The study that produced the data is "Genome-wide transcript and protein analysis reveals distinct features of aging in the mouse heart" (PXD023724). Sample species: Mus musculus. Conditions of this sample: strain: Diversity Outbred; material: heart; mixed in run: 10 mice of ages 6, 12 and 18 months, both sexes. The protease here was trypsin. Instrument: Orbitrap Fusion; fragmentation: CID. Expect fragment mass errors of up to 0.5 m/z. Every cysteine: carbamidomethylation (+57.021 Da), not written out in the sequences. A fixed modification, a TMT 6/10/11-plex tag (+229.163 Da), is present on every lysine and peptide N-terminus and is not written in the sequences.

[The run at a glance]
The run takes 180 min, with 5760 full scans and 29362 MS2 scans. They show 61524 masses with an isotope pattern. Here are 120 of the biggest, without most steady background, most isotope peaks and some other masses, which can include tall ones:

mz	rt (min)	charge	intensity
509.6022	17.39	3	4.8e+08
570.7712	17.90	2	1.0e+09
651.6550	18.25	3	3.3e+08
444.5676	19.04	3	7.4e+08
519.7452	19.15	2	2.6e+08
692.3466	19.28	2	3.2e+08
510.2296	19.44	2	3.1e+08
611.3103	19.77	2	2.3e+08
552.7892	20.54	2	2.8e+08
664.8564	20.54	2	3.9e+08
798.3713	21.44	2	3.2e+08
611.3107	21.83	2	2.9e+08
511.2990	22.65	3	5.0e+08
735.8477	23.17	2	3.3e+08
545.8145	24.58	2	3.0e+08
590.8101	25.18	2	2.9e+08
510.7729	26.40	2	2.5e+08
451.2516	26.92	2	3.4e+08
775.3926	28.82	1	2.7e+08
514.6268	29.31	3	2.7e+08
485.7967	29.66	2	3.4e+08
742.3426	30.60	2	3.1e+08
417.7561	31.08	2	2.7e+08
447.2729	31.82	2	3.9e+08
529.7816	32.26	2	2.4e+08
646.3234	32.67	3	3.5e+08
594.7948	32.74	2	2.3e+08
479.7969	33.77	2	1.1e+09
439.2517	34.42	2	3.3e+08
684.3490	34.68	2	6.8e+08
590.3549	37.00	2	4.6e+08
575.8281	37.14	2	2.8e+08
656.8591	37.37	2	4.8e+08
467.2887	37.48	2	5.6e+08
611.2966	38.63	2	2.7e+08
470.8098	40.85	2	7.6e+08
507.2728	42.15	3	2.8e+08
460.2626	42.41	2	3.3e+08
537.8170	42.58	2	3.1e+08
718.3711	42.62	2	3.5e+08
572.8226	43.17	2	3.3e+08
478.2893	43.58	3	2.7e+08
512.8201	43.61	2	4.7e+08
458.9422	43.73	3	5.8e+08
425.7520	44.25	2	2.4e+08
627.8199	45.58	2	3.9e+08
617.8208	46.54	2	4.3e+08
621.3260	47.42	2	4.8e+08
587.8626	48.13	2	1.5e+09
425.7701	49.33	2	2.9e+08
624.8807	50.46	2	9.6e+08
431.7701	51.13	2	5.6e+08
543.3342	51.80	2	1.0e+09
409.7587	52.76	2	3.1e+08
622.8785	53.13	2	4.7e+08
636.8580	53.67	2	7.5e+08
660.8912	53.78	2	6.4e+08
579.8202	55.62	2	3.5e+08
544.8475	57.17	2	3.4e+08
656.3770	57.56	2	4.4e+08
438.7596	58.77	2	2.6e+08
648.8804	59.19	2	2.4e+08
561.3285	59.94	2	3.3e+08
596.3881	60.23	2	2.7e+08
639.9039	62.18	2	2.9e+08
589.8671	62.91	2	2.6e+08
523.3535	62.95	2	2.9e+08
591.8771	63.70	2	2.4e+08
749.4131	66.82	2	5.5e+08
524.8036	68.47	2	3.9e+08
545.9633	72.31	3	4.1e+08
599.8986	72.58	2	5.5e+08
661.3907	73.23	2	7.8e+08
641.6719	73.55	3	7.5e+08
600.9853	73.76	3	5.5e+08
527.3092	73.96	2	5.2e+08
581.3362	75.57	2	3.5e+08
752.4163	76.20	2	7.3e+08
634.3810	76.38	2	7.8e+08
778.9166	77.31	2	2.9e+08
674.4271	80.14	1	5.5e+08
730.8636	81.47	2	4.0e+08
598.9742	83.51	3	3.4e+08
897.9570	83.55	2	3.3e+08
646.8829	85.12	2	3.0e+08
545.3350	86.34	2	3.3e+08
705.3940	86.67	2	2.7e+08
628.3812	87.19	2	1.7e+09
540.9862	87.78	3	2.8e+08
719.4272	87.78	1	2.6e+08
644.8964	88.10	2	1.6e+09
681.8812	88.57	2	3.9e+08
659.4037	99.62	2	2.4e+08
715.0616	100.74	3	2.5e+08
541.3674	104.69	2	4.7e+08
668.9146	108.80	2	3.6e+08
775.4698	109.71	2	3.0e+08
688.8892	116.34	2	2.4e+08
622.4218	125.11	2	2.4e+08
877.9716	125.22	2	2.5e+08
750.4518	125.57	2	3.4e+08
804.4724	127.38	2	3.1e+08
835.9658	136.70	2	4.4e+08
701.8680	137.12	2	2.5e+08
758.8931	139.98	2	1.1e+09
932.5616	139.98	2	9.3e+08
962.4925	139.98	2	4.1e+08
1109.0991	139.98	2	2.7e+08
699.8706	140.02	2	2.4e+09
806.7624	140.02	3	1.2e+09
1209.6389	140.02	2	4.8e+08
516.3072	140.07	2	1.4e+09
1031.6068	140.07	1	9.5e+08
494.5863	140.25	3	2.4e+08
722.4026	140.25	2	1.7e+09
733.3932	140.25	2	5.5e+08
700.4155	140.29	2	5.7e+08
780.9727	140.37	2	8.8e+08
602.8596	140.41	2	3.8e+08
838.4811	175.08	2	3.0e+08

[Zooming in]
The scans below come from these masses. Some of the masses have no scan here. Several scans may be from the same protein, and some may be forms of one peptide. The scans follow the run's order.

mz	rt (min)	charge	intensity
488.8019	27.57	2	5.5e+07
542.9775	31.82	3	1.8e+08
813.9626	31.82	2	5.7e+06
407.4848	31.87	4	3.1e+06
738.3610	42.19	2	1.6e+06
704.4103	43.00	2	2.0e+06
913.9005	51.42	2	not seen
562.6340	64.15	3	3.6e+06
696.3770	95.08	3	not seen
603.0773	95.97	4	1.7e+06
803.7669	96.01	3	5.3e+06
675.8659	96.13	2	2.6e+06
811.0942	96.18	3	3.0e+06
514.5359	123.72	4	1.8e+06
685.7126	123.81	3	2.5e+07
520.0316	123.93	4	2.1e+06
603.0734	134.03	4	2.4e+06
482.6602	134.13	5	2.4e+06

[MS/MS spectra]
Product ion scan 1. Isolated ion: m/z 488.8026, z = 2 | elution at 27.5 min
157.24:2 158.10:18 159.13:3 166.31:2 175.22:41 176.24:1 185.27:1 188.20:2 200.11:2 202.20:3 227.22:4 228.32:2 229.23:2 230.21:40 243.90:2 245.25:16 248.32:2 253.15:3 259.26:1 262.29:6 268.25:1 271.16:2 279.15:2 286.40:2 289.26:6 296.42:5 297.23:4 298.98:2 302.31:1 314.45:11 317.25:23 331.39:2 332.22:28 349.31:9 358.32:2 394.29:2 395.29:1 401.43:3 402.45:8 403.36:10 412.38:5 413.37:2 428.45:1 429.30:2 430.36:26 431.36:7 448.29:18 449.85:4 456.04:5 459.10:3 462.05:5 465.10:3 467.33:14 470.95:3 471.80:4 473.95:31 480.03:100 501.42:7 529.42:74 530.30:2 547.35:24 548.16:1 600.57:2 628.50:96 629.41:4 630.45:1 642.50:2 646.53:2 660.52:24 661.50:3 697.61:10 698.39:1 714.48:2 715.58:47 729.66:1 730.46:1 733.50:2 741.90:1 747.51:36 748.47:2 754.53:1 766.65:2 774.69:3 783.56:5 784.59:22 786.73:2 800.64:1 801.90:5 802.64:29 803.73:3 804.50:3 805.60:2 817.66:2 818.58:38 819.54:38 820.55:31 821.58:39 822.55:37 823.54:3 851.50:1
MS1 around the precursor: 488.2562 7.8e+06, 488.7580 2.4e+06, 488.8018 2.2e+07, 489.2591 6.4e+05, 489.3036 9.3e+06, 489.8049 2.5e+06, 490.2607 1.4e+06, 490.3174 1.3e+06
Assignments:
- 175.22: y1+ +R
- 262.29: y2+ +S
- 349.31: y3+ +S
- 448.29: y4+ +V
- 547.35: y5+ +V
- 660.52: y6+ +L
- 317.25: b1+ +S
- 430.36: b2+ +L
- 529.42: b3+ +V
- 628.50: b4+ +V
- 715.58: b5+ +S
- 802.64: b6+ +S
- 158.10: y1-NH3+
- 245.25: y2-NH3+
- 332.22: y3-NH3+
- 642.50: y6-H2O+
- 412.38: b2-H2O+
- 697.61: b5-H2O+
- 784.59: b6-H2O+
- 289.26: a1+
- 402.45: a2+
- 501.42: a3+
- 480.03: p-H2O++
- 548.16: y5+ isotope
- 629.41: b4+ isotope
- 661.50: y6+ isotope
- 803.73: b6+ isotope
Best candidate: SLVVSSR
Assignment confidence: secure, 99%
From: Coenzyme Q-binding protein COQ10 homolog B, mitochondrial (Coq10a, E9Q3H6)

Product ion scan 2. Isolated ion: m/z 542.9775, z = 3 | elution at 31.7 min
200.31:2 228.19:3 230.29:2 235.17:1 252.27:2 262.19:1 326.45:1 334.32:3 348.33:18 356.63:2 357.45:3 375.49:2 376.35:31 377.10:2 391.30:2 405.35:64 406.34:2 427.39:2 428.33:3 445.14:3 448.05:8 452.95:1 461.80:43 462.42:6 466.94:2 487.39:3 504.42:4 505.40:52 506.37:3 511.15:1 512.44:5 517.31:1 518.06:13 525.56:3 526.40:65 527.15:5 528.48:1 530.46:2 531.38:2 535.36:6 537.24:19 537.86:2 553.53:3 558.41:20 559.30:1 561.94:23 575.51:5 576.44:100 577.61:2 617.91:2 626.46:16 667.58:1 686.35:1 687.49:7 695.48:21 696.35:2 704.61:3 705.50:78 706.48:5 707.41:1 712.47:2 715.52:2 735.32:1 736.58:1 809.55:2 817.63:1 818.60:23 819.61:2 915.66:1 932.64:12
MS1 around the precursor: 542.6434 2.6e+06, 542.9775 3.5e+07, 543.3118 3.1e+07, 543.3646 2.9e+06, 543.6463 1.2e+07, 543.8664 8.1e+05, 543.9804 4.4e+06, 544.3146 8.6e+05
Assignments:
- 376.35: y1+ +K
- 505.40: y2+ +E
- 576.44: y3+ +A
- 705.50: y4+ +E
- 818.60: y5+ +L
- 932.64: y6+ +N
- 466.94: y6++
- 535.36: y7++ +H
- 558.41: b3+ +QSI
- 695.48: b4+ +H
- 348.33: b4++
- 405.35: b5++ +N
- 461.80: b6++ +L
- 526.40: b7++ +E
- 561.94: b8++ +A
- 487.39: y2-H2O+
- 687.49: y4-H2O+
- 428.33: b2-NH3+
- 530.46: a3+
- 626.46: b9++ or y9-H2O++
- 537.24: p-H2O+++
- 506.37: y2+ isotope
- 559.30: b3+ isotope
- 577.61: y3+ isotope
- 696.35: b4+ isotope
- 706.48: y4+ isotope
- 819.61: y5+ isotope
Best candidate: QSIHNLEAEK
Assignment confidence: secure, 99%
From: Troponin T, cardiac muscle (Tnnt2, P50752)

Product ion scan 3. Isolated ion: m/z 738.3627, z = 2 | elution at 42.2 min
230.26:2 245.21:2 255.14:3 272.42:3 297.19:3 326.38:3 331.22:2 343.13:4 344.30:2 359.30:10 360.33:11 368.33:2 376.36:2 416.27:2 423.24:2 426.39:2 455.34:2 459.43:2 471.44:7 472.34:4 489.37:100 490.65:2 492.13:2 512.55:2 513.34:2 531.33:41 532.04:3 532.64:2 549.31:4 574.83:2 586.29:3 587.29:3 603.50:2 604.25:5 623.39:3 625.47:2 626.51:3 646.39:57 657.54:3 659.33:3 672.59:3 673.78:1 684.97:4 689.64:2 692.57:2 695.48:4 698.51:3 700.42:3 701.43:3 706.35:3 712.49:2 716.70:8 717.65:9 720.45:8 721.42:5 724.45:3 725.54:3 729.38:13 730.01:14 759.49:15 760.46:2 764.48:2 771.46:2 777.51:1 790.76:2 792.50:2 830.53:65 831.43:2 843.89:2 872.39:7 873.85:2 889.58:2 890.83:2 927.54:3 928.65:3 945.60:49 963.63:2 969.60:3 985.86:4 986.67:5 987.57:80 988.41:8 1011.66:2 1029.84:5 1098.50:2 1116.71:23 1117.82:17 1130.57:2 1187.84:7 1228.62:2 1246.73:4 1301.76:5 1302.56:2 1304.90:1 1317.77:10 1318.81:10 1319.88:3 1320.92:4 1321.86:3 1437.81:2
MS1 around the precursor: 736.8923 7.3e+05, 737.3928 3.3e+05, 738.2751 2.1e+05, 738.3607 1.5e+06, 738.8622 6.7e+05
Assignments:
- 360.33: y3+ +ANR
- 489.37: y4+ +E
- 717.65: y6+ +LD
- 830.53: y7+ +I
- 945.60: y8+ +D
- 359.30: b1+ +E
- 531.33: b3+ +GN[+0.9840]
- 646.39: b4+ +D
- 759.49: b5+ +I
- 987.57: b7+ +LD
- 1116.71: b8+ +E
- 1187.84: b9+ +A
- 1301.76: b10+ +N
- 471.44: y4-H2O+
- 586.29: y5-H2O+
- 700.42: y6-NH3+
- 927.54: y8-H2O+
- 928.65: y8-NH3+
- 969.60: b7-H2O+
- 729.38: p-H2O++
- 760.46: b5+ isotope
- 831.43: y7+ isotope
- 988.41: b7+ isotope
- 1117.82: b8+ isotope
- 1302.56: b10+ isotope
Best candidate: EGN[+0.9840]DILDEANR
Assignment confidence: secure, 99%
From: Laminin subunit alpha-2 (Lama2, Q60675)

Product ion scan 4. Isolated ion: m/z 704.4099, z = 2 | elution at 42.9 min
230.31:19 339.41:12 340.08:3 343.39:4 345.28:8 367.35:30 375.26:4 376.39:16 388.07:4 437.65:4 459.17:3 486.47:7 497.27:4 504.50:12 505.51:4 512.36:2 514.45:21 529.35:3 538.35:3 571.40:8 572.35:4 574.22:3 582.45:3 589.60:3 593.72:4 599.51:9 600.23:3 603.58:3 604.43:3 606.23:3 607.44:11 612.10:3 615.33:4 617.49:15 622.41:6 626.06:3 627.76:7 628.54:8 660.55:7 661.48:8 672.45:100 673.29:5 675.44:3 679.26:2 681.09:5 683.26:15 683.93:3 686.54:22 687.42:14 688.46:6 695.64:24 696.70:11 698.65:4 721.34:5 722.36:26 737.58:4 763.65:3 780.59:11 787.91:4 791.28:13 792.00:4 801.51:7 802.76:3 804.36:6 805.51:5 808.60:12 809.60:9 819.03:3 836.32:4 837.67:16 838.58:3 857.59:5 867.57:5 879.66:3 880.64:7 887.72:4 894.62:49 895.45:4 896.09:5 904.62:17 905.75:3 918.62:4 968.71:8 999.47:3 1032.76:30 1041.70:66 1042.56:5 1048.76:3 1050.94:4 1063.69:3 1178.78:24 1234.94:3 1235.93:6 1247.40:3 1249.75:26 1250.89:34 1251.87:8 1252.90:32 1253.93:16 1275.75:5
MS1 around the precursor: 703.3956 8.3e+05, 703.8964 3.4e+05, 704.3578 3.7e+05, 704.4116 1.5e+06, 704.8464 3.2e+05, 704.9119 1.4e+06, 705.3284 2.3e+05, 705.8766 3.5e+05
Assignments:
- 376.39: y1+ +K
- 504.50: y2+ +Q
- 617.49: y3+ +I
- 780.59: y4+ +Y
- 837.67: y5+ +G
- 894.62: y6+ +G
- 1041.70: y7+ +F
- 367.35: b1+ +H
- 514.45: b2+ +F
- 571.40: b3+ +G
- 628.54: b4+ +G
- 904.62: b6+ +YI
- 1032.76: b7+ +Q
- 599.51: y3-H2O+
- 339.41: a1+
- 695.64: p-H2O++
- 505.51: y2+ isotope
- 572.35: b3+ isotope
- 838.58: y5+ isotope
- 895.45: y6+ isotope
- 905.75: b6+ isotope
- 1042.56: y7+ isotope
Best candidate: HFGGYIQK
Assignment confidence: secure, 99%
From: Troponin T, cardiac muscle (Tnnt2, P50752)

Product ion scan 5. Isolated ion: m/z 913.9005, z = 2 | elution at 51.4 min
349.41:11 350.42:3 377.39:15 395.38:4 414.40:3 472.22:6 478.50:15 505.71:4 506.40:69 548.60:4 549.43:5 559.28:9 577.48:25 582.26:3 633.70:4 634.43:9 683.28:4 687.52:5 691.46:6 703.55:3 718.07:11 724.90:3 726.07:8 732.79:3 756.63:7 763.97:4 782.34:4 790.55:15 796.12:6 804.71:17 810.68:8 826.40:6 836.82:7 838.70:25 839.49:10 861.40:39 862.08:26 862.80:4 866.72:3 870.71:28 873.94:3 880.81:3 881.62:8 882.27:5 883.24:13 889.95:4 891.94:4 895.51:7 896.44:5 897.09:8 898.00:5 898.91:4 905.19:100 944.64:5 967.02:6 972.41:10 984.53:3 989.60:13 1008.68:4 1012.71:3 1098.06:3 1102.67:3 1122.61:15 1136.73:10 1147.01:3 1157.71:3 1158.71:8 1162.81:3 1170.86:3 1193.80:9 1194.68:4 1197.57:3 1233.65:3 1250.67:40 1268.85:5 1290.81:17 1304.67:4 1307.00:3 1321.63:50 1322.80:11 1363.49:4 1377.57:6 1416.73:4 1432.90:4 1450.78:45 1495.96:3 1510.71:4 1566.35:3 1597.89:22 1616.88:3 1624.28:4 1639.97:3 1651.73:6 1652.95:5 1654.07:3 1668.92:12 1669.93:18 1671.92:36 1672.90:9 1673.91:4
Assignments:
- 472.22: y4+
- 559.28: y5+ +S
- 687.52: y6+ +Q
- 861.40: y8+ +SS
- 989.60: y9+ +Q
- 1136.73: y10+ +F
- 1193.80: y11+ +G
- 1250.67: y12+ +G
- 1321.63: y13+ +A
- 1450.78: y14+ +E
- 377.39: b1+ +F
- 506.40: b2+ +E
- 577.48: b3+ +A
- 634.43: b4+ +G
- 691.46: b5+ +G
- 838.70: b6+ +F
- 1268.85: b10+
- 972.41: y9-NH3+
- 1233.65: y12-NH3+
- 1304.67: y13-NH3+
- 1122.61: b9-H2O+
- 349.41: a1+
- 478.50: a2+
- 549.43: a3+
- 810.68: a6+
- 905.19: p-H2O++
- 1194.68: y11+ isotope
- 1322.80: y13+ isotope
Best candidate: FEAGGFQSSQSTENS plus a sodium ion in place of a proton (+21.982 Da), site not determined
Assignment confidence: probable, 90%
From: Cytochrome c oxidase assembly factor 6 homolog (Coa6, Q8BGD8)

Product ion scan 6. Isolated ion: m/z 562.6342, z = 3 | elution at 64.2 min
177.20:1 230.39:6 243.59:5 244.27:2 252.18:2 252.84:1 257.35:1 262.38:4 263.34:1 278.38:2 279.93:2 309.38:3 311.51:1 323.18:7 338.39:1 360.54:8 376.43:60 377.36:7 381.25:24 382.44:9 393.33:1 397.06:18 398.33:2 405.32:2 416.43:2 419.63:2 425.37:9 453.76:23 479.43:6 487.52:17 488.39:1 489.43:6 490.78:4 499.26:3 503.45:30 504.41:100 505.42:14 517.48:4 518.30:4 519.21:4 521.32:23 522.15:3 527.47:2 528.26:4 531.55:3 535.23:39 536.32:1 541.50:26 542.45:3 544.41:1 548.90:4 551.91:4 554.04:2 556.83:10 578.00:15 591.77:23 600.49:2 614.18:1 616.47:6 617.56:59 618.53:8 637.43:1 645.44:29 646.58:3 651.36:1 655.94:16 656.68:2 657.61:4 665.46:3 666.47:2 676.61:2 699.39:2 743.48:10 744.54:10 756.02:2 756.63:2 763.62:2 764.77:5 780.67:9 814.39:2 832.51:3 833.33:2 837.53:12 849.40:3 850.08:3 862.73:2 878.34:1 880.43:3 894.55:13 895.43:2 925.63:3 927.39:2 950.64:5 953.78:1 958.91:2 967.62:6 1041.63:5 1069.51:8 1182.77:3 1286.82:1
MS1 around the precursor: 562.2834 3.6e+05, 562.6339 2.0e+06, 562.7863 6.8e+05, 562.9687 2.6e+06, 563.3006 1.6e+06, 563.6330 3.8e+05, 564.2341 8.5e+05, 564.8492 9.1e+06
Relative to scan 4, the neutral mass is about 278.08 Da heavier. The peaks in common include scan 4's y1+, y2+, y3+, y4+, y5+, y6+ and y7+. Shifted by that mass: that scan's b1+ to 645.44 (b3+ here), b3+ to 849.40 (b5+ here), b6+ to 1182.77 (b8+ here).
Assignments:
- 376.43: y1+ +K
- 504.41: y2+ +Q
- 617.56: y3+ +I
- 309.38: y3++
- 780.67: y4+ +Y
- 837.53: y5+ +G
- 894.55: y6+ +G
- 1041.63: y7+ +F
- 521.32: y7++
- 645.44: b3+ +M[+15.9949]MH
- 397.06: b4++ +F
- 849.40: b5+ +G
- 425.37: b5++
- 453.76: b6++ +G
- 1069.51: b7+ +Y
- 535.23: b7++
- 1182.77: b8+ +I
- 591.77: b8++
- 487.52: y2-NH3+
- 763.62: y4-NH3+
- 556.83: p-H2O+++
- 488.39: y2-NH3+ isotope
- 505.42: y2+ isotope
- 618.53: y3+ isotope
- 646.58: b3+ isotope
- 895.43: y6+ isotope
Best candidate: M[+15.9949]MHFGGYIQK
Assignment confidence: probable, 90%
Also possible: MM[+15.9949]HFGGYIQK - outside chance, 10%
From: Troponin T, cardiac muscle (Tnnt2, P50752)

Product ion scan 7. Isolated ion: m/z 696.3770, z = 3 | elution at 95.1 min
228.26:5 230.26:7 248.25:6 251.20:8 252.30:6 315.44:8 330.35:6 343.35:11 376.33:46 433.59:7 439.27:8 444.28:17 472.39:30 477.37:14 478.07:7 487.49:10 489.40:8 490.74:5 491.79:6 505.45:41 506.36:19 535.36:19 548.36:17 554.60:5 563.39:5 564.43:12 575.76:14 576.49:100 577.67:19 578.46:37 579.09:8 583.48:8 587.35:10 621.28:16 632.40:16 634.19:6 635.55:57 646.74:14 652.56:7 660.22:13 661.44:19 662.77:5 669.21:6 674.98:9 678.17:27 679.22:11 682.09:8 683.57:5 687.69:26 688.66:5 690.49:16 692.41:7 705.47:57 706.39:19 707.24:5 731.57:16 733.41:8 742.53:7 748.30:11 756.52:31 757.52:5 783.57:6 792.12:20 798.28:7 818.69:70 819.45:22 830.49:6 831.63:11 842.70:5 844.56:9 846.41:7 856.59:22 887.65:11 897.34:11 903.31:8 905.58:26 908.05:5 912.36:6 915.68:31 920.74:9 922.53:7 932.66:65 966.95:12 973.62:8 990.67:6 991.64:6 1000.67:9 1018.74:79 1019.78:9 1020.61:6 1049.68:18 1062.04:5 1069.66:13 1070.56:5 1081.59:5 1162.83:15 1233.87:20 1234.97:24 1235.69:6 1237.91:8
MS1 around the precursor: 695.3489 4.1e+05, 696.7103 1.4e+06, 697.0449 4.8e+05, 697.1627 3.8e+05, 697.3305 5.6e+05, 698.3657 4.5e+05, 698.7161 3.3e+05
Relative to scan 2, this peptide measures about 460.20 Da heavier. The peaks in common include scan 2's y1+, y2+, y3+, y4+, y5+, y6+ and y7++. Shifted by that mass, divided by the ion's charge: that scan's b3+ to 1018.74 (b6+ here), b4++ to 578.46 (b7++ here), b7++ to 756.52 (b10++ here), b8++ to 792.12 (b11++ here).
Assignments:
- 376.33: y1+ +K
- 505.45: y2+ +E
- 576.49: y3+ +A
- 705.47: y4+ +E
- 818.69: y5+ +L
- 932.66: y6+ +N
- 1069.66: y7+ +H
- 535.36: y7++
- 472.39: b2+ +EL
- 690.49: b3+ +W[+31.9898]
- 905.58: b5+ +QS
- 1018.74: b6+ +I
- 578.46: b7++ +H
- 756.52: b10++ +NLE
- 792.12: b11++ +A
- 887.65: b5-H2O+
- 1000.67: b6-H2O+
- 635.55: b8++ or y9++
- 577.67: y3+ isotope
- 706.39: y4+ isotope
- 1019.78: b6+ isotope
- 1070.56: y7+ isotope
Best candidate: ELW[+31.9898]QSIHNLEAEK
Assignment confidence: probable, 90%
From: Troponin T, cardiac muscle (Tnnt2, P50752)

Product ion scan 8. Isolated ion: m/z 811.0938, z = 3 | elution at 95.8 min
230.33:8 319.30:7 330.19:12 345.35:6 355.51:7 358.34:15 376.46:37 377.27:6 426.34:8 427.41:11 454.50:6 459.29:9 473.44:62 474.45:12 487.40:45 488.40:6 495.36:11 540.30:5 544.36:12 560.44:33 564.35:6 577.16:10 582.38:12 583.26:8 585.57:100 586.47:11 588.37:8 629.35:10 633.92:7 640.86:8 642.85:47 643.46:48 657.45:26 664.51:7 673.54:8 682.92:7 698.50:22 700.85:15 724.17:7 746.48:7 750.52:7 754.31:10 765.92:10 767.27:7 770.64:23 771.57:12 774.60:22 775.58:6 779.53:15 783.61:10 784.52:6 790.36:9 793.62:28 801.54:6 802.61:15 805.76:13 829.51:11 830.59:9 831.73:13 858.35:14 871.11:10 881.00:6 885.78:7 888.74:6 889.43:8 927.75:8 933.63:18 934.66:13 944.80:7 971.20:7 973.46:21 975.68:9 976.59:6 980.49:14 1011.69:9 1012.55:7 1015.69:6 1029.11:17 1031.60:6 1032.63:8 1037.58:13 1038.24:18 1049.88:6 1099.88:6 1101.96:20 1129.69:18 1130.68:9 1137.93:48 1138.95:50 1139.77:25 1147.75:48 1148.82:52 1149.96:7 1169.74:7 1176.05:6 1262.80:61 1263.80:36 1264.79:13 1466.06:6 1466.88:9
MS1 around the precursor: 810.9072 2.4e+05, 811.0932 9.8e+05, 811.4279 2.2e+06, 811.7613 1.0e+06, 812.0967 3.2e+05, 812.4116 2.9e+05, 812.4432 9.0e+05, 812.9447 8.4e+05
Assignments: none
Best candidate: unassigned

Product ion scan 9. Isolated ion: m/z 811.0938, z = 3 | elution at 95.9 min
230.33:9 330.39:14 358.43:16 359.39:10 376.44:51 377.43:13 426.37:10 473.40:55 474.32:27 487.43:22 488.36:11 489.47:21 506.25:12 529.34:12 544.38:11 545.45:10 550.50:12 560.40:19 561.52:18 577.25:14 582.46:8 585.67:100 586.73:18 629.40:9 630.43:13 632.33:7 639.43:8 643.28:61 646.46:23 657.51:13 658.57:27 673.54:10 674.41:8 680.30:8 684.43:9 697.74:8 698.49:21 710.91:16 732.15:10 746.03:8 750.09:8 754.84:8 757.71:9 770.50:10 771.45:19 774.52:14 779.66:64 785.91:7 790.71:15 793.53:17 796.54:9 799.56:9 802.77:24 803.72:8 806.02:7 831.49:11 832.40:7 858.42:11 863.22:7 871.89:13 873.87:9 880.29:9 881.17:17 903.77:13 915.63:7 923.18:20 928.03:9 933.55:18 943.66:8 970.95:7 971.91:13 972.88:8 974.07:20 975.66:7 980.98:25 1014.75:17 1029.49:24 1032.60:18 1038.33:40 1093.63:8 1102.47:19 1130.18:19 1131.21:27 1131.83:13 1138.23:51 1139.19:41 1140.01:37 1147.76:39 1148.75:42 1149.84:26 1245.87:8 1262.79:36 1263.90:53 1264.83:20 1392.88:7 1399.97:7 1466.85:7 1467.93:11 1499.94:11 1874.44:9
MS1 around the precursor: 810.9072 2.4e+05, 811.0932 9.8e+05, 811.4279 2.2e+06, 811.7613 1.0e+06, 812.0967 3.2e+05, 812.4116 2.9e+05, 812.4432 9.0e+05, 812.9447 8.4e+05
Assignments: none
Best candidate: no peptide assigned

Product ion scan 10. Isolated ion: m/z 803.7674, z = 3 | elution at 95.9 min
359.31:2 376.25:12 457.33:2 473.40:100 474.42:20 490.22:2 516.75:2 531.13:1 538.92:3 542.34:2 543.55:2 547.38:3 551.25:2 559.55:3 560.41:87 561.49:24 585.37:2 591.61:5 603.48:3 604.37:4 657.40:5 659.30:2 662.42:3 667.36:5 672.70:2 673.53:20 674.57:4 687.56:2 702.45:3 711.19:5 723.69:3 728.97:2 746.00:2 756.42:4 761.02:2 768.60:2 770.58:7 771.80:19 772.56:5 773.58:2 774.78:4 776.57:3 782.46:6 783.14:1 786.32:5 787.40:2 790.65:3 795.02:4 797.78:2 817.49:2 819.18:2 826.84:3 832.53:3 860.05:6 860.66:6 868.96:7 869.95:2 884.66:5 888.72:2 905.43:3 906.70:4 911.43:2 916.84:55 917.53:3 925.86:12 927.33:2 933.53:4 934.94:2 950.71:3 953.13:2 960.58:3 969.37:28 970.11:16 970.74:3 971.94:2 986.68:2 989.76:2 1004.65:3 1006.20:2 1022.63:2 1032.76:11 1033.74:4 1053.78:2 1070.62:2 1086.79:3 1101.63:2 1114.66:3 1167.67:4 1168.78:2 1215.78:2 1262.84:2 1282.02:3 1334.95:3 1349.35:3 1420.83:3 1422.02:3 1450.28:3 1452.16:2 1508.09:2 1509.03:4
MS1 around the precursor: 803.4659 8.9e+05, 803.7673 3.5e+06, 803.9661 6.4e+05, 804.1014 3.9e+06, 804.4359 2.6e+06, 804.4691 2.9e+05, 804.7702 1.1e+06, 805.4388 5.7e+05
Assignments:
- 376.25: y1+ +K
- 473.40: y2+ +P
- 560.41: y3+ +S
- 673.53: y4+ +I
- 538.92: y8++
- 657.40: b4+
- 770.58: b5+ +L
- 1032.76: b7+ +YV
- 667.36: b10++ +DDA
- 1420.83: b11+ +S
- 925.86: b15++
- 969.37: b16++ +S
- 884.66: y6-H2O+
- 916.84: b15-H2O++
- 474.42: y2+ isotope
- 561.49: y3+ isotope
- 674.57: y4+ isotope
- 1033.74: b7+ isotope
- 1422.02: b11+ isotope
Best candidate: QEGILYVDDASSQTISPK
Assignment confidence: secure, 99%
From: Laminin subunit alpha-2 (Lama2, Q60675)

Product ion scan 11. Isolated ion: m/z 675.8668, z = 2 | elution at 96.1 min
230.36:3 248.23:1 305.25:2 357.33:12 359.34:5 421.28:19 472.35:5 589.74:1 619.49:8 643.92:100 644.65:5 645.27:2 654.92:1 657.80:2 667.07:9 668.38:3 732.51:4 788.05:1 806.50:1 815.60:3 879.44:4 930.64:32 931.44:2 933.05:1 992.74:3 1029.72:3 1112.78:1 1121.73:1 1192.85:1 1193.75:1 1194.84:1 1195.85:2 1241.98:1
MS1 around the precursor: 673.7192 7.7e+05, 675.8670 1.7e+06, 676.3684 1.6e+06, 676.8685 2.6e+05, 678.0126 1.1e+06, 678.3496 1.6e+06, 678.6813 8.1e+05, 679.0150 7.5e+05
Assignments:
- 421.28: y3+ +VM[+15.9949]R
- 732.51: y6+ +PVD
- 879.44: y7+ +F
- 992.74: y8+ +L
- 359.34: b1+ +E
- 472.35: b2+ +L
- 619.49: b3+ +F
- 815.60: b5+ +PV
- 930.64: b6+ +D
- 1029.72: b7+ +V
- 667.07: p-H2O++
Best candidate: ELFPVDVM[+15.9949]R
Assignment confidence: secure, 99%
From: Isobutyryl-CoA dehydrogenase, mitochondrial (Acad8, Q9D7B6)

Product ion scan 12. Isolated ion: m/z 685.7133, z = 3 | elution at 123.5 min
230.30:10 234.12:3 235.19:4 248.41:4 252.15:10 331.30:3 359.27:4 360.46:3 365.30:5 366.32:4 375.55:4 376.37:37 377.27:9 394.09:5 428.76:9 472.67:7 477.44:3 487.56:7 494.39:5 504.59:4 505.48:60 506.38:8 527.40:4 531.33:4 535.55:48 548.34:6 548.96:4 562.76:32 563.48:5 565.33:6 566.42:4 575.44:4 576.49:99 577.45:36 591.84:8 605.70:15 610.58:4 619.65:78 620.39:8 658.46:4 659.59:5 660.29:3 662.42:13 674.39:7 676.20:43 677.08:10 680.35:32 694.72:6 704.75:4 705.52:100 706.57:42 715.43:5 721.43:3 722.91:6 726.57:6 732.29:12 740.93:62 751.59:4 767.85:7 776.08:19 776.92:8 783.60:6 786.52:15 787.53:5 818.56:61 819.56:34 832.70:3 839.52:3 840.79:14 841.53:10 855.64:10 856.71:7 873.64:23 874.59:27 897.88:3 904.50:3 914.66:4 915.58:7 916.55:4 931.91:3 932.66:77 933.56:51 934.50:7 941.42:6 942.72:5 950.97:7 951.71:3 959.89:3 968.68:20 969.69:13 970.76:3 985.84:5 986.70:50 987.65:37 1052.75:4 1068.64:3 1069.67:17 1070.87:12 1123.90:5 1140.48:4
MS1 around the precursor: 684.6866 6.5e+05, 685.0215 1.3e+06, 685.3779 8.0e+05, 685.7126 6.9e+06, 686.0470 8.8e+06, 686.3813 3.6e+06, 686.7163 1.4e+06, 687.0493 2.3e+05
Relative to scan 7, this peptide measures about 31.99 Da lighter. The peaks in common include scan 7's y1+, y2+, y3+, y4+, y5+, y6+, y7+ and y7++. Moved by the same mass, divided by the ion's charge: that scan's b3+ to 658.46, b5+ to 873.64, b6+ to 986.70, b7++ to 562.76, b11++ to 776.08.
Assignments:
- 376.37: y1+ +K
- 505.48: y2+ +E
- 576.49: y3+ +A
- 705.52: y4+ +E
- 818.56: y5+ +L
- 932.66: y6+ +N
- 1069.67: y7+ +H
- 535.55: y7++
- 591.84: y8++ +I
- 658.46: b3+ +ELW
- 786.52: b4+ +Q
- 873.64: b5+ +S
- 986.70: b6+ +I
- 562.76: b7++ +H
- 619.65: b8++ +N
- 676.20: b9++ +L
- 776.08: b11++ +EA
- 840.79: b12++ +E
- 855.64: b5-H2O+
- 968.68: b6-H2O+
- 331.30: a1+
- 377.27: y1+ isotope
- 506.38: y2+ isotope
- 577.45: y3+ isotope
- 706.57: y4+ isotope
- 787.53: b4+ isotope
- 819.56: y5+ isotope
- 856.71: b5-H2O+ isotope
- 933.56: y6+ isotope
- 969.69: b6-H2O+ isotope
- 987.65: b6+ isotope
Best candidate: ELWQSIHNLEAEK
Assignment confidence: secure, 99%
From: Troponin T, cardiac muscle (Tnnt2, P50752)

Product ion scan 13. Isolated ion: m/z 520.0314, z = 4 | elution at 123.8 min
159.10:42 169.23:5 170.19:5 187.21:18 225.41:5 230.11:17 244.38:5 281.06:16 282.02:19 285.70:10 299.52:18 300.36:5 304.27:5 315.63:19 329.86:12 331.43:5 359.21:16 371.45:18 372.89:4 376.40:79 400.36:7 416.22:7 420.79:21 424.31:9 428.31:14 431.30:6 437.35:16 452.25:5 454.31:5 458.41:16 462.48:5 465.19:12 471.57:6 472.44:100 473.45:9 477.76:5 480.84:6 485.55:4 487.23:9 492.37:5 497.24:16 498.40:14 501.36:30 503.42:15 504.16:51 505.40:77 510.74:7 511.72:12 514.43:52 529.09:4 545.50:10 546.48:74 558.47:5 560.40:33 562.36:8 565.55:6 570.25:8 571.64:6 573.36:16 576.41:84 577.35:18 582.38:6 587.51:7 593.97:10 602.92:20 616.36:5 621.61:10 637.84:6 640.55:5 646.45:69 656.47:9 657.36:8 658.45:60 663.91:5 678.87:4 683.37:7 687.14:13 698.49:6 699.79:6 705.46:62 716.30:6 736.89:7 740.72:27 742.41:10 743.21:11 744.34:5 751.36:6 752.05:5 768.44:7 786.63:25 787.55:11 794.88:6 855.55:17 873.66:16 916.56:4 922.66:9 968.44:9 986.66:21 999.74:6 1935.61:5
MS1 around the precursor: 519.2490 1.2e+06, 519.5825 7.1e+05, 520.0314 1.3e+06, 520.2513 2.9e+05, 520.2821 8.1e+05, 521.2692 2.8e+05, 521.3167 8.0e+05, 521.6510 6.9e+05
Assignments: none
Best candidate: no confident match

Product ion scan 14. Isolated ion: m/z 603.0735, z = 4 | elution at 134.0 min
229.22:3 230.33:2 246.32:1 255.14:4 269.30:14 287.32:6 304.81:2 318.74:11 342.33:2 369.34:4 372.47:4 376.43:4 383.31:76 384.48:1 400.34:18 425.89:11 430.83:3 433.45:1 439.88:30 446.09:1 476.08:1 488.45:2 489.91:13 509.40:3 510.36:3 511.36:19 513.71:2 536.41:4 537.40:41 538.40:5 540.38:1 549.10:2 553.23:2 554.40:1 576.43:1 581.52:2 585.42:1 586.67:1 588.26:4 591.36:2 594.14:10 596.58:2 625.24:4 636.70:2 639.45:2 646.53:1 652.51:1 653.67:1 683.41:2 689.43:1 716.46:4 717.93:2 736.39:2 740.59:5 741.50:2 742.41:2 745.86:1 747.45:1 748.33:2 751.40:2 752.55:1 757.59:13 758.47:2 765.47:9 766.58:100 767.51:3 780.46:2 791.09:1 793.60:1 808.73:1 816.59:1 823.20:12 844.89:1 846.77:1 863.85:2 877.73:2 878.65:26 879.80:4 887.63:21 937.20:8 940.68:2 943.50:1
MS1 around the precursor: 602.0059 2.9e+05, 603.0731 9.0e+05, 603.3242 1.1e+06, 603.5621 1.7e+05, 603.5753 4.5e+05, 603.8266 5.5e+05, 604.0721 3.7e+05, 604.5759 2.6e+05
Assignments: none
Best candidate: no peptide assigned

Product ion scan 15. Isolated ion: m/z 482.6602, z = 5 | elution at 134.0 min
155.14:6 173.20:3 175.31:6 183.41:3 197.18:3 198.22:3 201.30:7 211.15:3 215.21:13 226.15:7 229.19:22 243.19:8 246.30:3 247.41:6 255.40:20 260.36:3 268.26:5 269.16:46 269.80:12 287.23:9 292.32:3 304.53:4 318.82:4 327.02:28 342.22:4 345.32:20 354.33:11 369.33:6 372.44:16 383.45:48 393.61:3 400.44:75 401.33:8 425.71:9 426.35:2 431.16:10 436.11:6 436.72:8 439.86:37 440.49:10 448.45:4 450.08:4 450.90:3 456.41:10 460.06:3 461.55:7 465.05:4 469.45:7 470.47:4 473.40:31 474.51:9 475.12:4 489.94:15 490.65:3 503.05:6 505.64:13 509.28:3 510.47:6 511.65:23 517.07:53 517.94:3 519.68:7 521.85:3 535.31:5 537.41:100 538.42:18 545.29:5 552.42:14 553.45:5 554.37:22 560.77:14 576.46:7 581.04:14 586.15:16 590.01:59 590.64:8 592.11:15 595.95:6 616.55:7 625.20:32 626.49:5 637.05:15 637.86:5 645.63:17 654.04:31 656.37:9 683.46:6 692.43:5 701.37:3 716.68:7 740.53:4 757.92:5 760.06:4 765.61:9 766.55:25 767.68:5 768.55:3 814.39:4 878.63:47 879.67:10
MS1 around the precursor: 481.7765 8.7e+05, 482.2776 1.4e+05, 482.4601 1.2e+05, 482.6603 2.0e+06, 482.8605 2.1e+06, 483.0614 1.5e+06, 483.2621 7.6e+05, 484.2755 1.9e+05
Assignments: none
Best candidate: no reliable match

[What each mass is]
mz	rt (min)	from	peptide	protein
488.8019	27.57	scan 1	SLVVSSR	Coq10a
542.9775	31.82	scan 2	QSIHNLEAEK	Tnnt2
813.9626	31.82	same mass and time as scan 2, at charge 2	QSIHNLEAEK	Tnnt2
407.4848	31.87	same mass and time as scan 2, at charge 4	QSIHNLEAEK	Tnnt2
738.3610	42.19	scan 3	EGN[+0.9840]DILDEANR	Lama2
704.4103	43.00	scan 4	HFGGYIQK	Tnnt2
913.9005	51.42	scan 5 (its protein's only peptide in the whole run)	FEAGGFQSSQSTENS + a sodium ion in place of a proton (+21.982 Da) (site open)	Coa6 (rests on one peptide)
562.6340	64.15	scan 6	M[+15.9949]MHFGGYIQK (site uncertain)	Tnnt2
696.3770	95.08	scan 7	ELW[+31.9898]QSIHNLEAEK	Tnnt2
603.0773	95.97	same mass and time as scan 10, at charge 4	QEGILYVDDASSQTISPK	Lama2
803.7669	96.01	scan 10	QEGILYVDDASSQTISPK	Lama2
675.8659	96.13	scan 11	ELFPVDVM[+15.9949]R	Acad8
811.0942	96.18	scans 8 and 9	unlabelled	-
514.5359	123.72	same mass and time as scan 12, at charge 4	ELWQSIHNLEAEK	Tnnt2
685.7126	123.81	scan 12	ELWQSIHNLEAEK	Tnnt2
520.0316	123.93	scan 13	unlabelled	-
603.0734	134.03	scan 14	unlabelled	-
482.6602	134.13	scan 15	unlabelled	-

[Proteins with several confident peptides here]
- Scans 2, 4, 6, 7 and 12: 4 peptides of Troponin T, cardiac muscle (Tnnt2, P50752). These scans cover residues 194-203 and 248-260 of its 301 residues.
- Scans 3 and 10: 2 peptides of Laminin subunit alpha-2 (Lama2, Q60675). These scans cover residues 1830-1840 and 2853-2870 of its 3118 residues.